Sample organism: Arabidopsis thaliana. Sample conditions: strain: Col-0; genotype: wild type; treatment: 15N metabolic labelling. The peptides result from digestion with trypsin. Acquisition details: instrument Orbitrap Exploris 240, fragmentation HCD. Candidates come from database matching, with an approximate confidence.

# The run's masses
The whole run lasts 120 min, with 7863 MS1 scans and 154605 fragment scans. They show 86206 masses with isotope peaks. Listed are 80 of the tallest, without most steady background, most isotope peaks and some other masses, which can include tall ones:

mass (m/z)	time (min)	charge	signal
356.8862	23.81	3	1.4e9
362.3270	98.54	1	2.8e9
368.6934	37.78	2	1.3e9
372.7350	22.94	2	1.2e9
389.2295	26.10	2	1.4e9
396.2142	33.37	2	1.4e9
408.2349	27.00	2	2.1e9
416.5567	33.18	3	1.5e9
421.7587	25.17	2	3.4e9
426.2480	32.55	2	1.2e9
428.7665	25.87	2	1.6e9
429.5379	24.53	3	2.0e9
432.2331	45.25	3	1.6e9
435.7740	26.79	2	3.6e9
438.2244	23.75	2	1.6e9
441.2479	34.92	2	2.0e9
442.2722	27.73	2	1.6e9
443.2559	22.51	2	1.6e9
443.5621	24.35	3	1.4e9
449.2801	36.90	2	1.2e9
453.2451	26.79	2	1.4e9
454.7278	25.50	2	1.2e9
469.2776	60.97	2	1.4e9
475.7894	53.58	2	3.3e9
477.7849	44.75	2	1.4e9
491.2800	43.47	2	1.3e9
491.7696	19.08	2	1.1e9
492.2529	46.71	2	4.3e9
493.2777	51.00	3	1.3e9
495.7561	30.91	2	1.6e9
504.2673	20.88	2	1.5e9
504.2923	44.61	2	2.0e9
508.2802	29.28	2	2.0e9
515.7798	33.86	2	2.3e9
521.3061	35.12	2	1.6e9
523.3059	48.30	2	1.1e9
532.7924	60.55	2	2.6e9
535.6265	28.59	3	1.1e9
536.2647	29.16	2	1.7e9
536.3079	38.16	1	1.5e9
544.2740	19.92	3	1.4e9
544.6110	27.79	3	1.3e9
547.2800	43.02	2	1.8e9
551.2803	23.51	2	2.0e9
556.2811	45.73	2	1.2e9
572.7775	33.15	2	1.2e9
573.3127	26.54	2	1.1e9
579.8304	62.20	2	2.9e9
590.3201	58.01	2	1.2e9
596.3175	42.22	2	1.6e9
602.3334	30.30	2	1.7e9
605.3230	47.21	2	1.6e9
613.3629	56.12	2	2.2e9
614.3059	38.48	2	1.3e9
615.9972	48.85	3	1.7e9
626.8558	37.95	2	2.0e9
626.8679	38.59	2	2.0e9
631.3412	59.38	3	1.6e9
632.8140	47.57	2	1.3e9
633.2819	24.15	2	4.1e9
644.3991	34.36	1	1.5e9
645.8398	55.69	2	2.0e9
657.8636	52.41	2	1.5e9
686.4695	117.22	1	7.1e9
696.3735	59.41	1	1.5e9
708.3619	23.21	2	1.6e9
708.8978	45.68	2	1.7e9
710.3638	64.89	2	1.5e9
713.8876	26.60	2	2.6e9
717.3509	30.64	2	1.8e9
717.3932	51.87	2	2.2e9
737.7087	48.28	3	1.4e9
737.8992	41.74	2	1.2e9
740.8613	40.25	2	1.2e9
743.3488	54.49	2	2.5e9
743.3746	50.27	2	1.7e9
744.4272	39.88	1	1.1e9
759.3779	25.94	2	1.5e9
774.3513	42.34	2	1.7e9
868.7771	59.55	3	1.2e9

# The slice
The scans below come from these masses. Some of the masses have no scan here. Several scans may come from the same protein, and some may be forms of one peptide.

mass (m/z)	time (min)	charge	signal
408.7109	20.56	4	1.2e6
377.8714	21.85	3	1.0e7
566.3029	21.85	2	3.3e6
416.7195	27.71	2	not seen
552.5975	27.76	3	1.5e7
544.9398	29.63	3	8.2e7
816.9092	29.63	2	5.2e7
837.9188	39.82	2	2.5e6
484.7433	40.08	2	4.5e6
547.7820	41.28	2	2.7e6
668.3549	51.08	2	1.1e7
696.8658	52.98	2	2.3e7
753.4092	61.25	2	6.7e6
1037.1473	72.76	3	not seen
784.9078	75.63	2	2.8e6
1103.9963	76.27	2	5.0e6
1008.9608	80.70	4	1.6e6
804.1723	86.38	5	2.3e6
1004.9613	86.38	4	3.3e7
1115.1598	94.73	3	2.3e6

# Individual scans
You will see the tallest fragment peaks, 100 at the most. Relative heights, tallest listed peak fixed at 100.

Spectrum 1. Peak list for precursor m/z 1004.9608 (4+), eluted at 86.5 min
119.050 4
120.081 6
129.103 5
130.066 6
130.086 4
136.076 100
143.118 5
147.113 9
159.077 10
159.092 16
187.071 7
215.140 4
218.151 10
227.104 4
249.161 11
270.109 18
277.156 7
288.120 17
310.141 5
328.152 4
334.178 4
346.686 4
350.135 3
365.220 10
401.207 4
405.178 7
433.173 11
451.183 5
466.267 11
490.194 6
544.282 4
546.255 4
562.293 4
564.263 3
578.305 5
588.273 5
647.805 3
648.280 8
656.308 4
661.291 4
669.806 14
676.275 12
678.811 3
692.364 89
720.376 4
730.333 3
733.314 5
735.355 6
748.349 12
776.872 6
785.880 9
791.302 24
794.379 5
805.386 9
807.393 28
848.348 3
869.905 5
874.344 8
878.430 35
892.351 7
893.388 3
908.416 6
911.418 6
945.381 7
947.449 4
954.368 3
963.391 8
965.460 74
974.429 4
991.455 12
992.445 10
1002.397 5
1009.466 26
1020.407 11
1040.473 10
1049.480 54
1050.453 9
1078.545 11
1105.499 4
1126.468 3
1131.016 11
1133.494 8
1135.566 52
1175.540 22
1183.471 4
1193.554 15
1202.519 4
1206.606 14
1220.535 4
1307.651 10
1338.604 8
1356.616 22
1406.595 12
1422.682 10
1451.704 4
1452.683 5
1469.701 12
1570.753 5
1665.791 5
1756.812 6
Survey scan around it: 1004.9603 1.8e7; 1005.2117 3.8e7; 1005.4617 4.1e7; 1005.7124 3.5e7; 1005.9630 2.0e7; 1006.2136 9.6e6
Interpreted peaks: {"147.113": "y1", "218.151": "y2", "365.220": "y3", "466.267": "y4", "692.364": "y6", "346.686": "y6++", "807.393": "y7", "878.430": "y8", "965.460": "y9", "1078.545": "y10", "1135.566": "y11", "1206.606": "y12", "1307.651": "y13", "1422.682": "y14", "1665.791": "y16", "1049.480": "y20++", "1131.016": "y21++", "277.156": "b2", "334.178": "b3", "578.305": "b5", "794.379": "b7", "908.416": "b8", "1009.466": "b9", "1193.554": "b11", "1356.616": "b12", "1469.701": "b13", "1570.753": "b14", "1756.812": "b16", "129.103": "y1-H2O", "130.086": "y1-NH3", "947.449": "y9-H2O", "1040.473": "y20-H2O++", "991.455": "b9-H2O", "992.445": "b9-NH3", "1175.540": "b11-H2O", "1338.604": "b12-H2O", "1452.683": "b13-NH3", "249.161": "a2", "159.077": "int TG", "187.071": "int GE", "215.140": "int LT", "227.104": "int PE", "270.109": "int PGD", "288.120": "int TGE", "310.141": "int PET-H2O", "328.152": "int PET", "350.135": "int GEY", "401.207": "int LTGE", "433.173": "int YPGD", "451.183": "int TGEY", "490.194": "int PGDYG", "546.255": "int PETFA", "562.293": "int PSYLT", "676.275": "int PGDYGW", "120.081": "F immonium", "136.076": "Y immonium", "159.092": "W immonium"}
Possible peptides:
  YLGPFSENTPSYLTGEYPGDYGWDTAGLSADPETFAK | 0.99
From: Chlorophyll a-b binding protein 2.4, chloroplastic (LHCB2.4, Q9XF87) (or a close relative)

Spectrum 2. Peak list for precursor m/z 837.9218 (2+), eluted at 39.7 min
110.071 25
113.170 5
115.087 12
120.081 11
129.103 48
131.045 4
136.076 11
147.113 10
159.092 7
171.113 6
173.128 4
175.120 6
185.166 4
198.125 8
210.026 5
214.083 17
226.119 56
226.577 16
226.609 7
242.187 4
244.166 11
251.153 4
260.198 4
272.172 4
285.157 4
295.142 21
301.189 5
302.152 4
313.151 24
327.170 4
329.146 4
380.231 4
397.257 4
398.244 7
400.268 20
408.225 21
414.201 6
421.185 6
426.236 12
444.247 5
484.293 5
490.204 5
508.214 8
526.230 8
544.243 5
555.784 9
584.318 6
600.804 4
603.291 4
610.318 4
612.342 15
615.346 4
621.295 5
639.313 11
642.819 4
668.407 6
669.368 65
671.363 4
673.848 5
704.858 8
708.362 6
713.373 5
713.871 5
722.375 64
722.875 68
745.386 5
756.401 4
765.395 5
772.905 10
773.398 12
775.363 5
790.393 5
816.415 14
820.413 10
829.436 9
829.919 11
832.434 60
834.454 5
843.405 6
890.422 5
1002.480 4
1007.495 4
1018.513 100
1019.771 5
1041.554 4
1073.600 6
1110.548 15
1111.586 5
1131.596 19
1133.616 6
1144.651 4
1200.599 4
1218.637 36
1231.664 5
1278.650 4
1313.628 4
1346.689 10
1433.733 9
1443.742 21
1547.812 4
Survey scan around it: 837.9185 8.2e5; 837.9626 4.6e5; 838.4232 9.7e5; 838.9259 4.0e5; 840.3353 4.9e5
Interpreted peaks: {"147.113": "y1", "244.166": "y2", "400.268": "y3", "612.342": "y5", "669.368": "y6", "832.434": "y7", "1018.513": "y8", "1131.596": "y9", "1218.637": "y10", "1346.689": "y11", "673.848": "y11++", "1443.742": "y12", "722.375": "y12++", "772.905": "y13++", "131.045": "b1", "329.146": "b3", "544.243": "b5", "843.405": "b7", "129.103": "y1-H2O", "713.373": "y12-H2O++", "214.083": "b2-H2O", "526.230": "b5-H2O", "639.313": "b6-H2O", "198.125": "int PQ-CO", "226.119": "int PQ", "295.142": "int PQS-H2O", "313.151": "int PQS", "414.201": "int TPQS", "426.236": "int PQSI", "136.076": "Y immonium", "159.092": "W immonium", "713.871": "y12-H2O++ M+1", "722.875": "y12++ M+1"}
Possible peptides:
  [+43.0058]-STPQSIWYGPDRPK | 0.80
From: Chlorophyll a-b binding protein 2.4, chloroplastic (LHCB2.4, Q9XF87) (or a close relative), if the peptide is right

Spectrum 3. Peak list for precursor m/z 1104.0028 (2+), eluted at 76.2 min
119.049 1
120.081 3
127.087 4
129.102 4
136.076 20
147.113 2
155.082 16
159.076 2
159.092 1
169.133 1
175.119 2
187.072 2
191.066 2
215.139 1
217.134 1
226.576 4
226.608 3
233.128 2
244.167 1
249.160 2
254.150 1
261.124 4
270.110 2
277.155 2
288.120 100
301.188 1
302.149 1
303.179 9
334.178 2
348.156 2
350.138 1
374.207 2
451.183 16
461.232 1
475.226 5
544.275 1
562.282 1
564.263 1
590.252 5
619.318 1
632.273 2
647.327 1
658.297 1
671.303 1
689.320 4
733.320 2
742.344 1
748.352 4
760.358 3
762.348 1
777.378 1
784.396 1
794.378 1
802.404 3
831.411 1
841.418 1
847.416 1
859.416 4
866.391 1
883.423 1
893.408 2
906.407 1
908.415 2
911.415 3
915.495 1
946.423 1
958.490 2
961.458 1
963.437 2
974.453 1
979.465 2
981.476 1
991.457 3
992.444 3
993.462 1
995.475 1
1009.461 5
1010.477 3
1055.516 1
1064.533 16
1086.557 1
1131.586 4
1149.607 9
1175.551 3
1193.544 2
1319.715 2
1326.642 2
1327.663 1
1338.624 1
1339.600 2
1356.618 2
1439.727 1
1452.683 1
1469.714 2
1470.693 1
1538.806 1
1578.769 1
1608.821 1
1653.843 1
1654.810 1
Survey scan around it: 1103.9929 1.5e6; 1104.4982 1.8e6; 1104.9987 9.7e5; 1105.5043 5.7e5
Compared with scan 1, the neutral mass is about 1809.82 Da lighter. Shared peaks include that scan's b2, b3, b7, b8, b9, b11, b12 and b13.
Interpreted peaks: {"191.066": "y2", "288.120": "y3", "451.183": "y4", "277.155": "b2", "334.178": "b3", "794.378": "b7", "908.415": "b8", "1009.461": "b9", "1193.544": "b11", "1356.618": "b12", "1469.714": "b13", "270.110": "y3-H2O", "647.327": "b6-H2O", "991.457": "b9-H2O", "992.444": "b9-NH3", "1175.551": "b11-H2O", "1338.624": "b12-H2O", "1339.600": "b12-NH3", "1452.683": "b13-NH3", "249.160": "a2", "981.476": "a9", "127.087": "int GP-CO", "155.082": "int GP", "159.076": "int TG", "187.072": "int GE", "215.139": "int LT", "233.128": "int YP-CO", "261.124": "int YP", "302.149": "int GPF", "348.156": "int PSY", "350.138": "int GEY", "120.081": "F immonium", "136.076": "Y immonium"}
Possible peptides:
  YLGPFSENTPSYLTGEYPGD | 0.99
From: Chlorophyll a-b binding protein 2.4, chloroplastic (LHCB2.4, Q9XF87) (or a close relative)

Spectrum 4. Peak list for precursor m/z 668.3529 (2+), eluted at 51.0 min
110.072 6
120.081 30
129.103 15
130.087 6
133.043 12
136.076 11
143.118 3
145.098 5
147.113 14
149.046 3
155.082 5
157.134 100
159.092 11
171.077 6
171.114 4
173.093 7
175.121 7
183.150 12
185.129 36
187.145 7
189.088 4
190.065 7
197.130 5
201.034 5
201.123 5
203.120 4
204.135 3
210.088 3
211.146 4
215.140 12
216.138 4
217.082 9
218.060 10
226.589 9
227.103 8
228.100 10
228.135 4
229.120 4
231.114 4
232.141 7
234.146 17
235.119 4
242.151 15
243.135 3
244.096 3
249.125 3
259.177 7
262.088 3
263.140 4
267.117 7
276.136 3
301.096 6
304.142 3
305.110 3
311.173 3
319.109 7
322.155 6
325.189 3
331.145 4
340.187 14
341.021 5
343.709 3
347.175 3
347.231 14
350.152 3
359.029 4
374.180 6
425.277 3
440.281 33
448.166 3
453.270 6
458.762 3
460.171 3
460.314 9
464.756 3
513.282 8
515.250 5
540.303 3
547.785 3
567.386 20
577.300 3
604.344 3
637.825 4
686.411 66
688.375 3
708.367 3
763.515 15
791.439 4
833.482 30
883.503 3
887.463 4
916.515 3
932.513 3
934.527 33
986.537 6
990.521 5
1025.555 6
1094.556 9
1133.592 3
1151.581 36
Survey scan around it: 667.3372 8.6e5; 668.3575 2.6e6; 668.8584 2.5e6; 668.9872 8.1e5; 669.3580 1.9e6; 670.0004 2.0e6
Interpreted peaks: {"147.113": "y1", "234.146": "y2", "347.231": "y3", "460.314": "y4", "686.411": "y6", "343.709": "y6++", "833.482": "y7", "934.527": "y8", "1094.556": "y9", "547.785": "y9++", "1151.581": "y10", "185.129": "b2", "242.151": "b3", "129.103": "y1-H2O", "130.087": "y1-NH3", "216.138": "y2-H2O", "916.515": "y8-H2O", "458.762": "y8-H2O++", "157.134": "a2", "143.118": "int LG-CO", "171.114": "int LG", "190.065": "int GC[+57.0215]-CO", "201.123": "int LS", "215.140": "int EI-CO", "218.060": "int GC[+57.0215]", "227.103": "int PE", "231.114": "int TF-H2O", "243.135": "int EI", "249.125": "int TF", "262.088": "int C[+57.0215]T", "301.096": "int GC[+57.0215]T-H2O", "319.109": "int GC[+57.0215]T", "331.145": "int LGC[+57.0215]", "340.187": "int PEI", "453.270": "int PEIL", "540.303": "int PEILS", "120.081": "F immonium", "133.043": "C(cam) immonium"}
Possible peptides:
  ALGC[+57.0215]TFPEILSK | 0.99
From: Chlorophyll a-b binding protein 2.4, chloroplastic (LHCB2.4, Q9XF87) (or a close relative)

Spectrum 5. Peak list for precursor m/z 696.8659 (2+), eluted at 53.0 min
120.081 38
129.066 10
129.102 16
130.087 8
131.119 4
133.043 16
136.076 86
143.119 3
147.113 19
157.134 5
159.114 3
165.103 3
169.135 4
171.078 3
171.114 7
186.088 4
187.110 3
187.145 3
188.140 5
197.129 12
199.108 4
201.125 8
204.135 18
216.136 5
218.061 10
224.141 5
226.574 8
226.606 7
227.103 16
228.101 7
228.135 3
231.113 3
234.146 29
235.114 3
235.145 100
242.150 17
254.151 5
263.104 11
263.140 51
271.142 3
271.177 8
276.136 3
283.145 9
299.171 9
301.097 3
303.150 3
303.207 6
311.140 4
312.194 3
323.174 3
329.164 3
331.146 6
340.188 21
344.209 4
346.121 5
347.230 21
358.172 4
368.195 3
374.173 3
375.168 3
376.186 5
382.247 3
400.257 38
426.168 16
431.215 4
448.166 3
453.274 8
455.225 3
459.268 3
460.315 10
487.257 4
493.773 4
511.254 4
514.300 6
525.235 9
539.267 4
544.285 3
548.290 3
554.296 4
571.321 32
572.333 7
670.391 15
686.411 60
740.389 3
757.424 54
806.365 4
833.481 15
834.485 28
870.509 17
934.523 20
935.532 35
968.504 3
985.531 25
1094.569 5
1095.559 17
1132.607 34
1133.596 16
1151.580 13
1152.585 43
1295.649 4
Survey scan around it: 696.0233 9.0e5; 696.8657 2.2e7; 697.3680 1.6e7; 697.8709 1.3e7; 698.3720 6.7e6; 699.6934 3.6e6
Relative to scan 4, this peptide measures about 57.03 Da heavier. Recurring here: scan 4's y2, y3, y4, y6, y7, y8, y9 and y10. Moved by the same mass: that scan's b2 to 242.150 (b3 here), b3 to 299.171 (b4 here).
Interpreted peaks: {"147.113": "y1", "234.146": "y2", "347.230": "y3", "460.315": "y4", "686.411": "y6", "833.481": "y7", "934.523": "y8", "1094.569": "y9", "1151.580": "y10", "129.066": "b2", "242.150": "b3", "299.171": "b4", "129.102": "y1-H2O", "130.087": "y1-NH3", "216.136": "y2-H2O", "572.333": "y5-NH3", "539.267": "y9-NH3++", "224.141": "b3-H2O", "271.177": "a4", "331.146": "int LGC[+57.0215]", "340.188": "int PEI", "374.173": "int FPE", "453.274": "int PEIL", "487.257": "int FPEI", "120.081": "F immonium", "133.043": "C(cam) immonium"}
Possible peptides:
  GALGC[+57.0215]TFPEILSK | 0.99
From: Chlorophyll a-b binding protein 2.4, chloroplastic (LHCB2.4, Q9XF87) (or a close relative)

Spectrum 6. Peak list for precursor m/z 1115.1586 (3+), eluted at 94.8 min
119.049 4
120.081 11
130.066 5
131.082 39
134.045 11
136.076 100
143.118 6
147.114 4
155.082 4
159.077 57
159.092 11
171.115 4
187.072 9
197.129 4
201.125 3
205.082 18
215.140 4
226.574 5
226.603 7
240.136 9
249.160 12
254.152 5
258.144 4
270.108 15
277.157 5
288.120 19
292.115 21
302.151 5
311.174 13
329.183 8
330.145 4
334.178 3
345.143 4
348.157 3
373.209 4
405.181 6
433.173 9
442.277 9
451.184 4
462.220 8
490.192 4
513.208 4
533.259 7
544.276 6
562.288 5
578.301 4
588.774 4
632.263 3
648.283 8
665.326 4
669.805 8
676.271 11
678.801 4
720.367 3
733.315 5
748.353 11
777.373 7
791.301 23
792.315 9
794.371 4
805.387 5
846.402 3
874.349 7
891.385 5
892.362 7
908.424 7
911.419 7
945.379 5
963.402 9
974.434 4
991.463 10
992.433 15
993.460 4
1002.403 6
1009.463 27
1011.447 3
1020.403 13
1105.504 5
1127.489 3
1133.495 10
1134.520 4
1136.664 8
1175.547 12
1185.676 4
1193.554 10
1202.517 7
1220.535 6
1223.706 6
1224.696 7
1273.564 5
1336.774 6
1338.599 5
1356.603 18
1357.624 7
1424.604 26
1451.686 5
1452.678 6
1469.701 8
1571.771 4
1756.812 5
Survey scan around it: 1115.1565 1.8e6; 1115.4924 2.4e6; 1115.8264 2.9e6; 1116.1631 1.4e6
Against scan 1, this peptide measures about 673.36 Da lighter. The peaks in common include that scan's b5, b7, b8, b9, b11, b12, b13 and b16. Shifted by that mass: scan 1's y12 to 533.259 (y6 here), y16 to 992.433 (y10 here).
Interpreted peaks: {"134.045": "y1", "205.082": "y2", "292.115": "y3", "462.220": "y5", "533.259": "y6", "992.433": "y10", "1424.604": "y14", "277.157": "b2", "334.178": "b3", "578.301": "b5", "665.326": "b6", "794.371": "b7", "908.424": "b8", "1009.463": "b9", "1193.554": "b11", "1356.603": "b12", "1469.701": "b13", "1756.812": "b16", "187.072": "y2-H2O", "974.434": "y10-H2O", "891.385": "b8-NH3", "991.463": "b9-H2O", "1175.547": "b11-H2O", "1338.599": "b12-H2O", "1451.686": "b13-H2O", "1452.678": "b13-NH3", "249.160": "a2", "131.082": "int TG-CO", "143.118": "int LG-CO", "155.082": "int GP", "159.077": "int TG", "171.115": "int LG", "197.129": "int LT-H2O", "201.125": "int LS", "215.140": "int LT", "240.136": "int GLS-H2O", "258.144": "int GLS", "270.108": "int PGD", "288.120": "int TGE", "302.151": "int GPF", "329.183": "int AGLS", "330.145": "int PSY-H2O", "345.143": "int ENT", "348.157": "int PSY", "433.173": "int YPGD", "451.184": "int TGEY", "490.192": "int PGDYG", "562.288": "int PSYLT", "676.271": "int PGDYGW", "120.081": "F immonium", "136.076": "Y immonium", "159.092": "W immonium"}
Possible peptides:
  YLGPFSENTPSYLTGEYPGDYGWDTAGLSAD | 0.99
From: Chlorophyll a-b binding protein 2.4, chloroplastic (LHCB2.4, Q9XF87) (or a close relative)

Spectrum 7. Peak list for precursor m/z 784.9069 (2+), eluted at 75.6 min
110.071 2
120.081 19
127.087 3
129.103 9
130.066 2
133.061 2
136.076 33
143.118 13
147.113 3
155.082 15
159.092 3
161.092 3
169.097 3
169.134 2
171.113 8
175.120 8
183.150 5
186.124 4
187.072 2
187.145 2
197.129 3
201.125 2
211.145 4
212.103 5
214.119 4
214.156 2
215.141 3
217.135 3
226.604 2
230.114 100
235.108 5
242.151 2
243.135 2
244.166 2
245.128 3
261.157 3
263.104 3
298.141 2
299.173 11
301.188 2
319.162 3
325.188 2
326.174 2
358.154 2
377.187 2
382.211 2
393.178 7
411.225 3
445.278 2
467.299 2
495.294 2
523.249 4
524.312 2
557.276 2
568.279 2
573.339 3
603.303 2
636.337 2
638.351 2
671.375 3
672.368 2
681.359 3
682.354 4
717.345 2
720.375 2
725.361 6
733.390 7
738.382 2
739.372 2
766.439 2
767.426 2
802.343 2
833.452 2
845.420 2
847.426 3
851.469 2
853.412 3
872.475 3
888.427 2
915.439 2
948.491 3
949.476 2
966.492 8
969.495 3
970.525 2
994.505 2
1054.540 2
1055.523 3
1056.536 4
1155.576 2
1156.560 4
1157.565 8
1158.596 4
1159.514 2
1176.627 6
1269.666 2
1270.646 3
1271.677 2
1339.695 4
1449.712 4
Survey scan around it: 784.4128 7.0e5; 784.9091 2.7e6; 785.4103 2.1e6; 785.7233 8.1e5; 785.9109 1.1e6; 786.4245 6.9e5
Interpreted peaks: {"133.061": "y2", "230.114": "y3", "393.178": "y4", "171.113": "b2", "382.211": "b5", "495.294": "b6", "681.359": "b8", "738.382": "b9", "851.469": "b10", "966.492": "b11", "1176.627": "b13", "1339.695": "b14", "212.103": "y3-H2O", "720.375": "b9-H2O", "833.452": "b10-H2O", "948.491": "b11-H2O", "143.118": "a2", "467.299": "a6", "127.087": "int GP-CO", "155.082": "int GP", "183.150": "int PL-CO", "187.072": "int GE", "211.145": "int PL", "325.188": "int GGPL", "326.174": "int LDP", "136.076": "Y immonium"}
Possible peptides:
  IGGGPLGEGLDPLYPGG | 0.99
From: Chlorophyll a-b binding protein 2.4, chloroplastic (LHCB2.4, Q9XF87) (or a close relative)

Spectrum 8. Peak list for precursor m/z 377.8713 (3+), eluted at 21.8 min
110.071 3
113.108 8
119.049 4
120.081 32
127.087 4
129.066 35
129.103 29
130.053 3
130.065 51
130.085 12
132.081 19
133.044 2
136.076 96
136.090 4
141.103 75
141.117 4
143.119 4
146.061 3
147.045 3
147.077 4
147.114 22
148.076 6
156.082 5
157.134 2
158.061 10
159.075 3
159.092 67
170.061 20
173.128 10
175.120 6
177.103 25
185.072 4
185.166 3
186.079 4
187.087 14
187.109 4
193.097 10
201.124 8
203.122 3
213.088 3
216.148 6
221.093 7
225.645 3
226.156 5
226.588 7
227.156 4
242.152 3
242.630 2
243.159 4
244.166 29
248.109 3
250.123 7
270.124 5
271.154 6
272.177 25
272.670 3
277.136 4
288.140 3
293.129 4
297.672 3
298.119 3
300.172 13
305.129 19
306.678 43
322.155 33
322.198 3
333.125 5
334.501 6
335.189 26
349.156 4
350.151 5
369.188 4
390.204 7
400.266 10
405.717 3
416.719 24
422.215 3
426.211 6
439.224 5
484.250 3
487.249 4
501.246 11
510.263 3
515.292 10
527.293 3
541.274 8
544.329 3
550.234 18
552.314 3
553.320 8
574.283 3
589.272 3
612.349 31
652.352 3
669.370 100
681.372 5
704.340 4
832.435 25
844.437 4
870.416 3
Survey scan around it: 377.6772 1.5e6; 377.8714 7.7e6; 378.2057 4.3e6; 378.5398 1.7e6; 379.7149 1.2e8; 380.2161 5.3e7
Interpreted peaks: {"147.114": "y1", "244.166": "y2", "400.266": "y3", "515.292": "y4", "612.349": "y5", "306.678": "y5++", "669.370": "y6", "335.189": "y6++", "832.435": "y7", "416.719": "y7++", "300.172": "b2", "129.103": "y1-H2O", "130.085": "y1-NH3", "226.156": "y2-H2O", "297.672": "y5-H2O++", "501.246": "y8-NH3++", "484.250": "b8-H2O++", "272.177": "a2", "193.097": "int YG-CO", "213.088": "int PD", "221.093": "int YG", "322.155": "int WY-CO", "350.151": "int WY", "369.188": "int PDR", "426.211": "int GPDR", "136.076": "Y immonium", "159.092": "W immonium"}
Possible peptides:
  IWYGPDRPK | 0.99
From: Chlorophyll a-b binding protein 2.4, chloroplastic (LHCB2.4, Q9XF87) (or a close relative)

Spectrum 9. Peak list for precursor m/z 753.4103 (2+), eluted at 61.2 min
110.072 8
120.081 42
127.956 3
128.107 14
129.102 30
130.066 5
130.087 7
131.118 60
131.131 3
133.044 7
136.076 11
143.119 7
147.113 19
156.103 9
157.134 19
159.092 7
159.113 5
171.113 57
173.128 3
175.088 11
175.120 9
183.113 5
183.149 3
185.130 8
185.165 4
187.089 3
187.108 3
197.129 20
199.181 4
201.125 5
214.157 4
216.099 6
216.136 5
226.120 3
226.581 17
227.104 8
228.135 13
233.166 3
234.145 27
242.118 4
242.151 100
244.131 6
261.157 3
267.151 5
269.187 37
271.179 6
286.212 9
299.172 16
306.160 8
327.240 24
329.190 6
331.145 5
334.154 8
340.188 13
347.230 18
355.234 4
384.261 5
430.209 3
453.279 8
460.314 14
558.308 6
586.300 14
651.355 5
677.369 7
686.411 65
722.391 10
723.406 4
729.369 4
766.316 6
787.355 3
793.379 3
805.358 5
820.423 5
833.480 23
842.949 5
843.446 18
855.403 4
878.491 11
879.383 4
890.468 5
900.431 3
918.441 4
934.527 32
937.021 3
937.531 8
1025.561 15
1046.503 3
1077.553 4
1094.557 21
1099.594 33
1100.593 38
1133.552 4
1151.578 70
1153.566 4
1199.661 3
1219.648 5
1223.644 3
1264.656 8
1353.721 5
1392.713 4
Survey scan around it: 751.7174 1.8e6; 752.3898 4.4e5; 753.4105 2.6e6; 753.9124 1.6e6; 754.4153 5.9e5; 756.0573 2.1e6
Relative to scan 5, this peptide measures about 113.09 Da heavier. Shared peaks include that scan's y2, y3, y4, y6, y7, y8, y9 and y10. Moved by the same mass: that scan's b2 to 242.151 (b3 here), b3 to 355.234 (b4 here).
Interpreted peaks: {"147.113": "y1", "234.145": "y2", "347.230": "y3", "460.314": "y4", "686.411": "y6", "833.480": "y7", "934.527": "y8", "1094.557": "y9", "1151.578": "y10", "1264.656": "y11", "1392.713": "y13", "171.113": "b2", "242.151": "b3", "355.234": "b4", "1046.503": "b10", "129.102": "y1-H2O", "130.087": "y1-NH3", "216.136": "y2-H2O", "143.119": "a2", "214.157": "a3", "327.240": "a4", "157.134": "int AL-CO", "173.128": "int LS-CO", "183.113": "int LS-H2O", "185.130": "int AL", "201.125": "int LS", "227.104": "int PE", "299.172": "int GALG", "331.145": "int LGC[+57.0215]", "340.188": "int PEI", "120.081": "F immonium", "133.044": "C(cam) immonium"}
Possible peptides:
  LGALGC[+57.0215]TFPEILSK | 0.99
From: Chlorophyll a-b binding protein 2.4, chloroplastic (LHCB2.4, Q9XF87) (or a close relative)

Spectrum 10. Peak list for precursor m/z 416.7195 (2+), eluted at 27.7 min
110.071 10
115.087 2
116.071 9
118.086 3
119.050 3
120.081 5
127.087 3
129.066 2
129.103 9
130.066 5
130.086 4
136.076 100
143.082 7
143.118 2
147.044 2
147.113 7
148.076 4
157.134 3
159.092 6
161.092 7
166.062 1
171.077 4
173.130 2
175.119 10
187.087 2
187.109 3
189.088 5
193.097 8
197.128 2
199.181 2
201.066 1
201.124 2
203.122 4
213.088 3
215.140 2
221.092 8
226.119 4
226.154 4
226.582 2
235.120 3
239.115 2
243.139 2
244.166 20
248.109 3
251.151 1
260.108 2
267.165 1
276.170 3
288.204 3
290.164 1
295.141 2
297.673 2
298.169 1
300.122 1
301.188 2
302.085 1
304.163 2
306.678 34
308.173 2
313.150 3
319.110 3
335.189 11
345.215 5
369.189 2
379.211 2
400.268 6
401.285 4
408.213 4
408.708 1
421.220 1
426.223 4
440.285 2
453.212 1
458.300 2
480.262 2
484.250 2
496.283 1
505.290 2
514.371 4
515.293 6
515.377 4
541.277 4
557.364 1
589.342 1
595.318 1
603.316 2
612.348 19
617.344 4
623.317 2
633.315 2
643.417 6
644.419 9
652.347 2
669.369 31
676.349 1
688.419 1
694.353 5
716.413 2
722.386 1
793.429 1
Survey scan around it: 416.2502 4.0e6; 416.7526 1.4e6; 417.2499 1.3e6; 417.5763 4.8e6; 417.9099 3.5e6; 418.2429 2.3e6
Compared with scan 8, the neutral mass is about 299.17 Da lighter. Shared peaks include that scan's y1, y2, y3, y4, y5, y5++, y6 and y6++.
Interpreted peaks: {"147.113": "y1", "244.166": "y2", "400.268": "y3", "515.293": "y4", "612.348": "y5", "306.678": "y5++", "669.369": "y6", "335.189": "y6++", "221.092": "b2", "295.141": "b5++", "129.103": "y1-H2O", "130.086": "y1-NH3", "226.154": "y2-H2O", "595.318": "y5-NH3", "297.673": "y5-H2O++", "652.347": "y6-NH3", "193.097": "a2", "213.088": "int PD", "369.189": "int PDR", "136.076": "Y immonium"}
Possible peptides:
  YGPDRPK | 0.99
From: Chlorophyll a-b binding protein 2.4, chloroplastic (LHCB2.4, Q9XF87) (or a close relative)

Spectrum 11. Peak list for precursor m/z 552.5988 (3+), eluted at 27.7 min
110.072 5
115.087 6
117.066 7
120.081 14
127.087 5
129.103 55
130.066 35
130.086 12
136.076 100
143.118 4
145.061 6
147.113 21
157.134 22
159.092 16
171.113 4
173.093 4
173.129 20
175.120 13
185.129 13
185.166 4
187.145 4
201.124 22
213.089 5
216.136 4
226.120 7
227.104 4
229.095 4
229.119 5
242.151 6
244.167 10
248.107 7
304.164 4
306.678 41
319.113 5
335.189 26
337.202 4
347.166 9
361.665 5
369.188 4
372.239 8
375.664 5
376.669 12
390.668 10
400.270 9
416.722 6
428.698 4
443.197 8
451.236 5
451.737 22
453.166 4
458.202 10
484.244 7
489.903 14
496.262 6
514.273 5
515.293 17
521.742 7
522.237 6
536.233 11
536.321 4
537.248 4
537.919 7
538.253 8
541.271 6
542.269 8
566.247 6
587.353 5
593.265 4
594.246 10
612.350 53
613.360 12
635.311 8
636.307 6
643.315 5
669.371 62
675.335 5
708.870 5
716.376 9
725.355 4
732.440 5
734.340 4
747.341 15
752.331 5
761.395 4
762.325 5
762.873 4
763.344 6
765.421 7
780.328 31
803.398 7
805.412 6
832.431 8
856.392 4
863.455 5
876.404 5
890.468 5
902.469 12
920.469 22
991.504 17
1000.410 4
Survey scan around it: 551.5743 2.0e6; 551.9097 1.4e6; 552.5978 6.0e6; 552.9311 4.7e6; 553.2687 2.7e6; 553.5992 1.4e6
Interpreted peaks: no assignments
Possible peptides: no peptide assigned

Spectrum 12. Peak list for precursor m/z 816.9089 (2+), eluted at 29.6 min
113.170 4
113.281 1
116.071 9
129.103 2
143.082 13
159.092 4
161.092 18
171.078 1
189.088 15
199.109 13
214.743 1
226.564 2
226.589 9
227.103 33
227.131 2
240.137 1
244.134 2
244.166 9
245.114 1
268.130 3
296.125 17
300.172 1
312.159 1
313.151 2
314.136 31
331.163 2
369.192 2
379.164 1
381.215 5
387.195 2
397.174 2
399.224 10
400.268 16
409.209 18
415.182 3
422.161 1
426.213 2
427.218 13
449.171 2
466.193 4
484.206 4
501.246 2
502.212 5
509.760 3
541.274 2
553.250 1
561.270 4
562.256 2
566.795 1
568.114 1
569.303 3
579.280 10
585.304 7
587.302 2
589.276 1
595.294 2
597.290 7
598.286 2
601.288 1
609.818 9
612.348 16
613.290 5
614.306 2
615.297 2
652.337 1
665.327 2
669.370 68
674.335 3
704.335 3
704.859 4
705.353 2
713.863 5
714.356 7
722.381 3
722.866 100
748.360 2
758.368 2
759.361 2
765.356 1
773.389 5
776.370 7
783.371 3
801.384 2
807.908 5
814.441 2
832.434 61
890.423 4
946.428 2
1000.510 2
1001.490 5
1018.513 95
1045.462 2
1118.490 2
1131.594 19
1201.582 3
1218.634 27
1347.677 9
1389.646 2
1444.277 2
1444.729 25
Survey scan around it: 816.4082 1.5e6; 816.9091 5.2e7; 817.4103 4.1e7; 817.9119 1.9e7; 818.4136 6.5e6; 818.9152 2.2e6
Relative to scan 8, this peptide measures about 501.21 Da heavier. The peaks in common include that scan's y2, y3, y5, y6 and y7. Moved by the same mass: that scan's b2 to 801.384 (b7 here).
Interpreted peaks: {"244.166": "y2", "400.268": "y3", "612.348": "y5", "669.370": "y6", "832.434": "y7", "1018.513": "y8", "509.760": "y8++", "1131.594": "y9", "1218.634": "y10", "609.818": "y10++", "1347.677": "y11", "674.335": "y11++", "1444.729": "y12", "722.866": "y12++", "773.389": "y13++", "189.088": "b2", "415.182": "b4", "502.212": "b5", "615.297": "b6", "801.384": "b7", "1389.646": "b12", "129.103": "y1-H2O", "652.337": "y6-NH3", "1000.510": "y8-H2O", "1001.490": "y8-NH3", "501.246": "y8-NH3++", "713.863": "y12-H2O++", "714.356": "y12-NH3++", "171.078": "b2-H2O", "268.130": "b3-H2O", "397.174": "b4-H2O", "484.206": "b5-H2O", "597.290": "b6-H2O", "783.371": "b7-H2O", "946.428": "b8-H2O", "161.092": "a2", "587.302": "a6", "807.908": "precursor-H2O++", "199.109": "int TP", "227.103": "int PQ[+0.9840]", "296.125": "int PQ[+0.9840]S-H2O", "300.172": "int IW", "314.136": "int PQ[+0.9840]S", "426.213": "int GPDR", "427.218": "int PQ[+0.9840]SI", "159.092": "W immonium"}
Possible peptides:
  STPQ[+0.9840]SIWYGPDRPK | 0.99
From: Chlorophyll a-b binding protein 2.4, chloroplastic (LHCB2.4, Q9XF87) (or a close relative)

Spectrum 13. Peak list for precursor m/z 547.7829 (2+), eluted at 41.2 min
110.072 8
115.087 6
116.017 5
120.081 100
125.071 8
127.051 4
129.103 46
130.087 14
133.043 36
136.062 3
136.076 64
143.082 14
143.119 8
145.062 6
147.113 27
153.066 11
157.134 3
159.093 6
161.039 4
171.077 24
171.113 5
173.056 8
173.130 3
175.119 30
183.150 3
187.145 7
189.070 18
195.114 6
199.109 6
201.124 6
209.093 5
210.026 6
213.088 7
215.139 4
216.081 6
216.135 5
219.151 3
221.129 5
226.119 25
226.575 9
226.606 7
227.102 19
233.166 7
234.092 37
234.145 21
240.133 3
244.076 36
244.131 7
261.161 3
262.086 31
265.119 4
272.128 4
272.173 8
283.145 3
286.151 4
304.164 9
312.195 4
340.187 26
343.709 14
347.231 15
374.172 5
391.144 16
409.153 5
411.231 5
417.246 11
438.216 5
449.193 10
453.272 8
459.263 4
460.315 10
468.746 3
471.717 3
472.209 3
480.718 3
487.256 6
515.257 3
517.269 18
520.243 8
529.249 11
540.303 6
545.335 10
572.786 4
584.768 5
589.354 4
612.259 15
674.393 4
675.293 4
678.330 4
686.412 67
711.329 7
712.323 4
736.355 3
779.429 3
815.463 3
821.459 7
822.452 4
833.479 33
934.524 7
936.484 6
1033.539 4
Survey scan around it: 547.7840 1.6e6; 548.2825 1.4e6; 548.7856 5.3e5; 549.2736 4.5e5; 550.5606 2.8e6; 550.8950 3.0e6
Relative to scan 4, the neutral mass is about 241.14 Da lighter. Shared peaks include scan 4's y1, y2, y3, y4, y6, y6++, y7 and y8.
Interpreted peaks: {"147.113": "y1", "234.145": "y2", "347.231": "y3", "460.315": "y4", "589.354": "y5", "686.412": "y6", "343.709": "y6++", "833.479": "y7", "417.246": "y7++", "934.524": "y8", "262.086": "b2", "409.153": "b3", "129.103": "y1-H2O", "130.087": "y1-NH3", "216.135": "y2-H2O", "815.463": "y7-H2O", "244.076": "b2-H2O", "391.144": "b3-H2O", "133.043": "a1", "234.092": "a2", "173.130": "int LS-CO", "199.109": "int PE-CO", "201.124": "int LS", "209.093": "int PE-H2O", "227.102": "int PE", "340.187": "int PEI", "374.172": "int FPE", "453.272": "int PEIL", "487.256": "int FPEI", "540.303": "int PEILS", "120.081": "F immonium"}
Possible peptides:
  C[+57.0215]TFPEILSK | 0.99
From: Chlorophyll a-b binding protein 2.4, chloroplastic (LHCB2.4, Q9XF87) (or a close relative)

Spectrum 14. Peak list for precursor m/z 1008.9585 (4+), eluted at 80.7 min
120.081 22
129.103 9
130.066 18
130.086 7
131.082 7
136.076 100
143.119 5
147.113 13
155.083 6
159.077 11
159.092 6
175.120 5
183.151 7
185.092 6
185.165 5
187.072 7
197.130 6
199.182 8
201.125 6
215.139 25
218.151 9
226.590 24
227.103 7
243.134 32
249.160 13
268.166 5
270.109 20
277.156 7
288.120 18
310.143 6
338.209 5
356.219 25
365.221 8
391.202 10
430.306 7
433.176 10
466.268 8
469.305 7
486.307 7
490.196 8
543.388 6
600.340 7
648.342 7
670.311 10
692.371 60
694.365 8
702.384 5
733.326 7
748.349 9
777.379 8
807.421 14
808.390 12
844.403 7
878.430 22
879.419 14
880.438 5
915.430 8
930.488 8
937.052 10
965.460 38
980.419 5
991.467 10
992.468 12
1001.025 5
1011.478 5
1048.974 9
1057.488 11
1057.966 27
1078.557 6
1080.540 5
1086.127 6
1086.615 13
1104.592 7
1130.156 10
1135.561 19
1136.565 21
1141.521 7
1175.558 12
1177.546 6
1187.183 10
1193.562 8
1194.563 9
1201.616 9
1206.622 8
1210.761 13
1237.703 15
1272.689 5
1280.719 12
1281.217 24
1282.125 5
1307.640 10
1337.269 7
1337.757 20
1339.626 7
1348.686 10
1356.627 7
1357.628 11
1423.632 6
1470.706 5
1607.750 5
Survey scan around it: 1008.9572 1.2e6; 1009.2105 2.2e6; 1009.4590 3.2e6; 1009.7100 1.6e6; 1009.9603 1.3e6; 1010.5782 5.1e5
Interpreted peaks: {"147.113": "y1", "218.151": "y2", "365.221": "y3", "466.268": "y4", "692.371": "y6", "878.430": "y8", "965.460": "y9", "1078.557": "y10", "1135.561": "y11", "1206.622": "y12", "1307.640": "y13", "980.419": "y18++", "1057.488": "y20++", "277.156": "b2", "1193.562": "b11", "1356.627": "b12", "129.103": "y1-H2O", "130.086": "y1-NH3", "201.125": "y2-NH3", "1607.750": "y15-NH3", "1048.974": "y20-NH3++", "991.467": "b9-H2O", "1175.558": "b11-H2O", "249.160": "a2", "268.166": "int LGP", "270.109": "int PGD", "288.120": "int TGE", "433.176": "int YPGD", "490.196": "int W[+15.9949]DTA", "120.081": "F immonium", "136.076": "Y immonium", "159.092": "W immonium", "992.468": "b9-H2O M+1", "1136.565": "y11 M+1", "1194.563": "b11 M+1", "1357.628": "b12 M+1"}
Possible peptides:
  YLGPFSENTPSYLTGEYPGDYGW[+15.9949]DTAGLSADPETFAK | 0.20
  YLGPFSENTPSYLTGEYP[+15.9949]GDYGWDTAGLSADPETFAK | 0.15
Same sequence; the site is what is uncertain.
From: Chlorophyll a-b binding protein 2.4, chloroplastic (LHCB2.4, Q9XF87) (or a close relative), if the peptide is right

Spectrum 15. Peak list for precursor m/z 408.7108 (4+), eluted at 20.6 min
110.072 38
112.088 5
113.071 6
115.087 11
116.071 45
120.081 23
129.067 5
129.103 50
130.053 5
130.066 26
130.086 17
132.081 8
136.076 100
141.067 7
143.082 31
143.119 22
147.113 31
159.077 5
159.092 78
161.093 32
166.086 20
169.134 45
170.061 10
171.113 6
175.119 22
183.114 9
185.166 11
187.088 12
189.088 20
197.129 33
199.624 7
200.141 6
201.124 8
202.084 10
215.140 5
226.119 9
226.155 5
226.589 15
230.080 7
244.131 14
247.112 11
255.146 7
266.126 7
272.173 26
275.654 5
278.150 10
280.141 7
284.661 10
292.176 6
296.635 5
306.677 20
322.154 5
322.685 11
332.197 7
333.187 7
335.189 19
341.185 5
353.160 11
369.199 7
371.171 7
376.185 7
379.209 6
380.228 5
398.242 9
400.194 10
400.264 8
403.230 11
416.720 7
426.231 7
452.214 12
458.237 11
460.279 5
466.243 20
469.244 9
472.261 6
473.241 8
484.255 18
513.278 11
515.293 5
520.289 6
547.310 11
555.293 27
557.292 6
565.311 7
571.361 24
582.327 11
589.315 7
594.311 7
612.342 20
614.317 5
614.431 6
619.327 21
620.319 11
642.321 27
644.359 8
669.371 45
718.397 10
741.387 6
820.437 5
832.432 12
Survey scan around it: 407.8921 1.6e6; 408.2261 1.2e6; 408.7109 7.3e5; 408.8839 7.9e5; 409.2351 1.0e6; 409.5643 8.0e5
Compared with scan 12, the neutral mass is about 0.99 Da lighter. Recurring here: that scan's b2, y3, y5, y6 and y7. Shifted by that mass: scan 12's b6 to 614.317.
Interpreted peaks: {"147.113": "y1", "400.264": "y3", "515.293": "y4", "612.342": "y5", "306.677": "y5++", "669.371": "y6", "335.189": "y6++", "832.432": "y7", "416.720": "y7++", "278.150": "y7+++", "189.088": "b2", "614.317": "b6", "129.103": "y1-H2O", "130.086": "y1-NH3", "226.155": "y2-H2O", "557.292": "y9-H2O++", "161.093": "a2", "466.243": "int PDRP", "112.088": "R-NH3 immonium", "136.076": "Y immonium", "159.092": "W immonium"}
Possible peptides:
  STPQSIWYGPDRPK | 0.99
From: Chlorophyll a-b binding protein 2.4, chloroplastic (LHCB2.4, Q9XF87) (or a close relative)

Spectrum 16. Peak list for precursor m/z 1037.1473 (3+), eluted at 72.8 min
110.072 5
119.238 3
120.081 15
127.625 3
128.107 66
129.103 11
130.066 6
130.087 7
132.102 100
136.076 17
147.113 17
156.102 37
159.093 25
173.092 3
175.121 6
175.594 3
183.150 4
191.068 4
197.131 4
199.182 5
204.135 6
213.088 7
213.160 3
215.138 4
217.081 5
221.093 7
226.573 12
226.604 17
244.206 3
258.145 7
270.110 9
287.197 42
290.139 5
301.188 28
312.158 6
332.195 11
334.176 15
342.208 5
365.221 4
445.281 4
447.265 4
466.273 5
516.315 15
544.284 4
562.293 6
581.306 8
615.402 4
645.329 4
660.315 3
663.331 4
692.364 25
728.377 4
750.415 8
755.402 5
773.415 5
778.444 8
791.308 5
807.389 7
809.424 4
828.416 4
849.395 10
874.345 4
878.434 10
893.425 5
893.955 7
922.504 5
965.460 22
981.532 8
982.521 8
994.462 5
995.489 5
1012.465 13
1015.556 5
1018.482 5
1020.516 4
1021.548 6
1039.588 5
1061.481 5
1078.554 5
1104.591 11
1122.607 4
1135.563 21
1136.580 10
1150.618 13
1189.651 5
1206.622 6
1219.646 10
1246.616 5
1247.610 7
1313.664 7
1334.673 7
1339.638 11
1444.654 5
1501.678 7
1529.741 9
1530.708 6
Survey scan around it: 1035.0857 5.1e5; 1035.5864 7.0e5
Relative to scan 1, the neutral mass is about 907.39 Da lighter. Shared peaks include scan 1's y4, y6, y7, y8, y9, y10, y11 and y12. Moved by the same mass: scan 1's b13 to 562.293 (b5 here).
Interpreted peaks: {"147.113": "y1", "365.221": "y3", "466.273": "y4", "692.364": "y6", "807.389": "y7", "878.434": "y8", "965.460": "y9", "1078.554": "y10", "1135.563": "y11", "1206.622": "y12", "562.293": "b5", "663.331": "b6", "849.395": "b8", "1012.465": "b9", "1444.654": "b13", "129.103": "y1-H2O", "130.087": "y1-NH3", "544.284": "b5-H2O", "645.329": "b6-H2O", "994.462": "b9-H2O", "258.145": "a3", "270.110": "int PGD", "120.081": "F immonium", "136.076": "Y immonium", "159.093": "W immonium"}
Possible peptides:
  TPSYLTGEYPGDYGWDTAGLSADPETFAK | 0.99
From: Chlorophyll a-b binding protein 2.4, chloroplastic (LHCB2.4, Q9XF87) (or a close relative)

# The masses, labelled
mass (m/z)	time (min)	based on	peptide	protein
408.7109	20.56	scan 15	STPQSIWYGPDRPK	LHCB2.4 (or a close relative)
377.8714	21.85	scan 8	IWYGPDRPK	LHCB2.4 (or a close relative)
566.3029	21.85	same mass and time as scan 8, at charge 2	IWYGPDRPK	LHCB2.4 (or a close relative)
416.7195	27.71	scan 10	YGPDRPK	LHCB2.4 (or a close relative)
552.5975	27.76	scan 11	unknown	-
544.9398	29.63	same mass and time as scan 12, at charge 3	STPQ[+0.9840]SIWYGPDRPK	LHCB2.4 (or a close relative)
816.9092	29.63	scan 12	STPQ[+0.9840]SIWYGPDRPK	LHCB2.4 (or a close relative)
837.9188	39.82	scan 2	[+43.0058]-STPQSIWYGPDRPK (uncertain)	LHCB2.4 (or a close relative), if the peptide is right
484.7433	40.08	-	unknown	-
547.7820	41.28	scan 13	C[+57.0215]TFPEILSK	LHCB2.4 (or a close relative)
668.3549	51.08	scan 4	ALGC[+57.0215]TFPEILSK	LHCB2.4 (or a close relative)
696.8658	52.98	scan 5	GALGC[+57.0215]TFPEILSK	LHCB2.4 (or a close relative)
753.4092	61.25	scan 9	LGALGC[+57.0215]TFPEILSK	LHCB2.4 (or a close relative)
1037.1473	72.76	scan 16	TPSYLTGEYPGDYGWDTAGLSADPETFAK	LHCB2.4 (or a close relative)
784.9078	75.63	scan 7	IGGGPLGEGLDPLYPGG	LHCB2.4 (or a close relative)
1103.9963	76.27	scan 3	YLGPFSENTPSYLTGEYPGD	LHCB2.4 (or a close relative)
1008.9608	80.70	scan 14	YLGPFSENTPSYLTGEYPGDYGW[+15.9949]DTAGLSADPETFAK (only a guess)	LHCB2.4 (or a close relative), if the peptide is right
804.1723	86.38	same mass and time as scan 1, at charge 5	YLGPFSENTPSYLTGEYPGDYGWDTAGLSADPETFAK	LHCB2.4 (or a close relative)
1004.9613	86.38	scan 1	YLGPFSENTPSYLTGEYPGDYGWDTAGLSADPETFAK	LHCB2.4 (or a close relative)
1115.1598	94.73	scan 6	YLGPFSENTPSYLTGEYPGDYGWDTAGLSAD	LHCB2.4 (or a close relative)

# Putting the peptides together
- Scans 1, 3, 4, 5, 6, 7, 8, 9, 10, 12, 13, 15 and 16: 12 peptides of Chlorophyll a-b binding protein 2.4, chloroplastic (LHCB2.4, Q9XF87). These scans cover residues 44-94, 108-121 and 177-193 of its 266 residues. Each could also come from a close relative. Scans 2 and 14 may belong here too.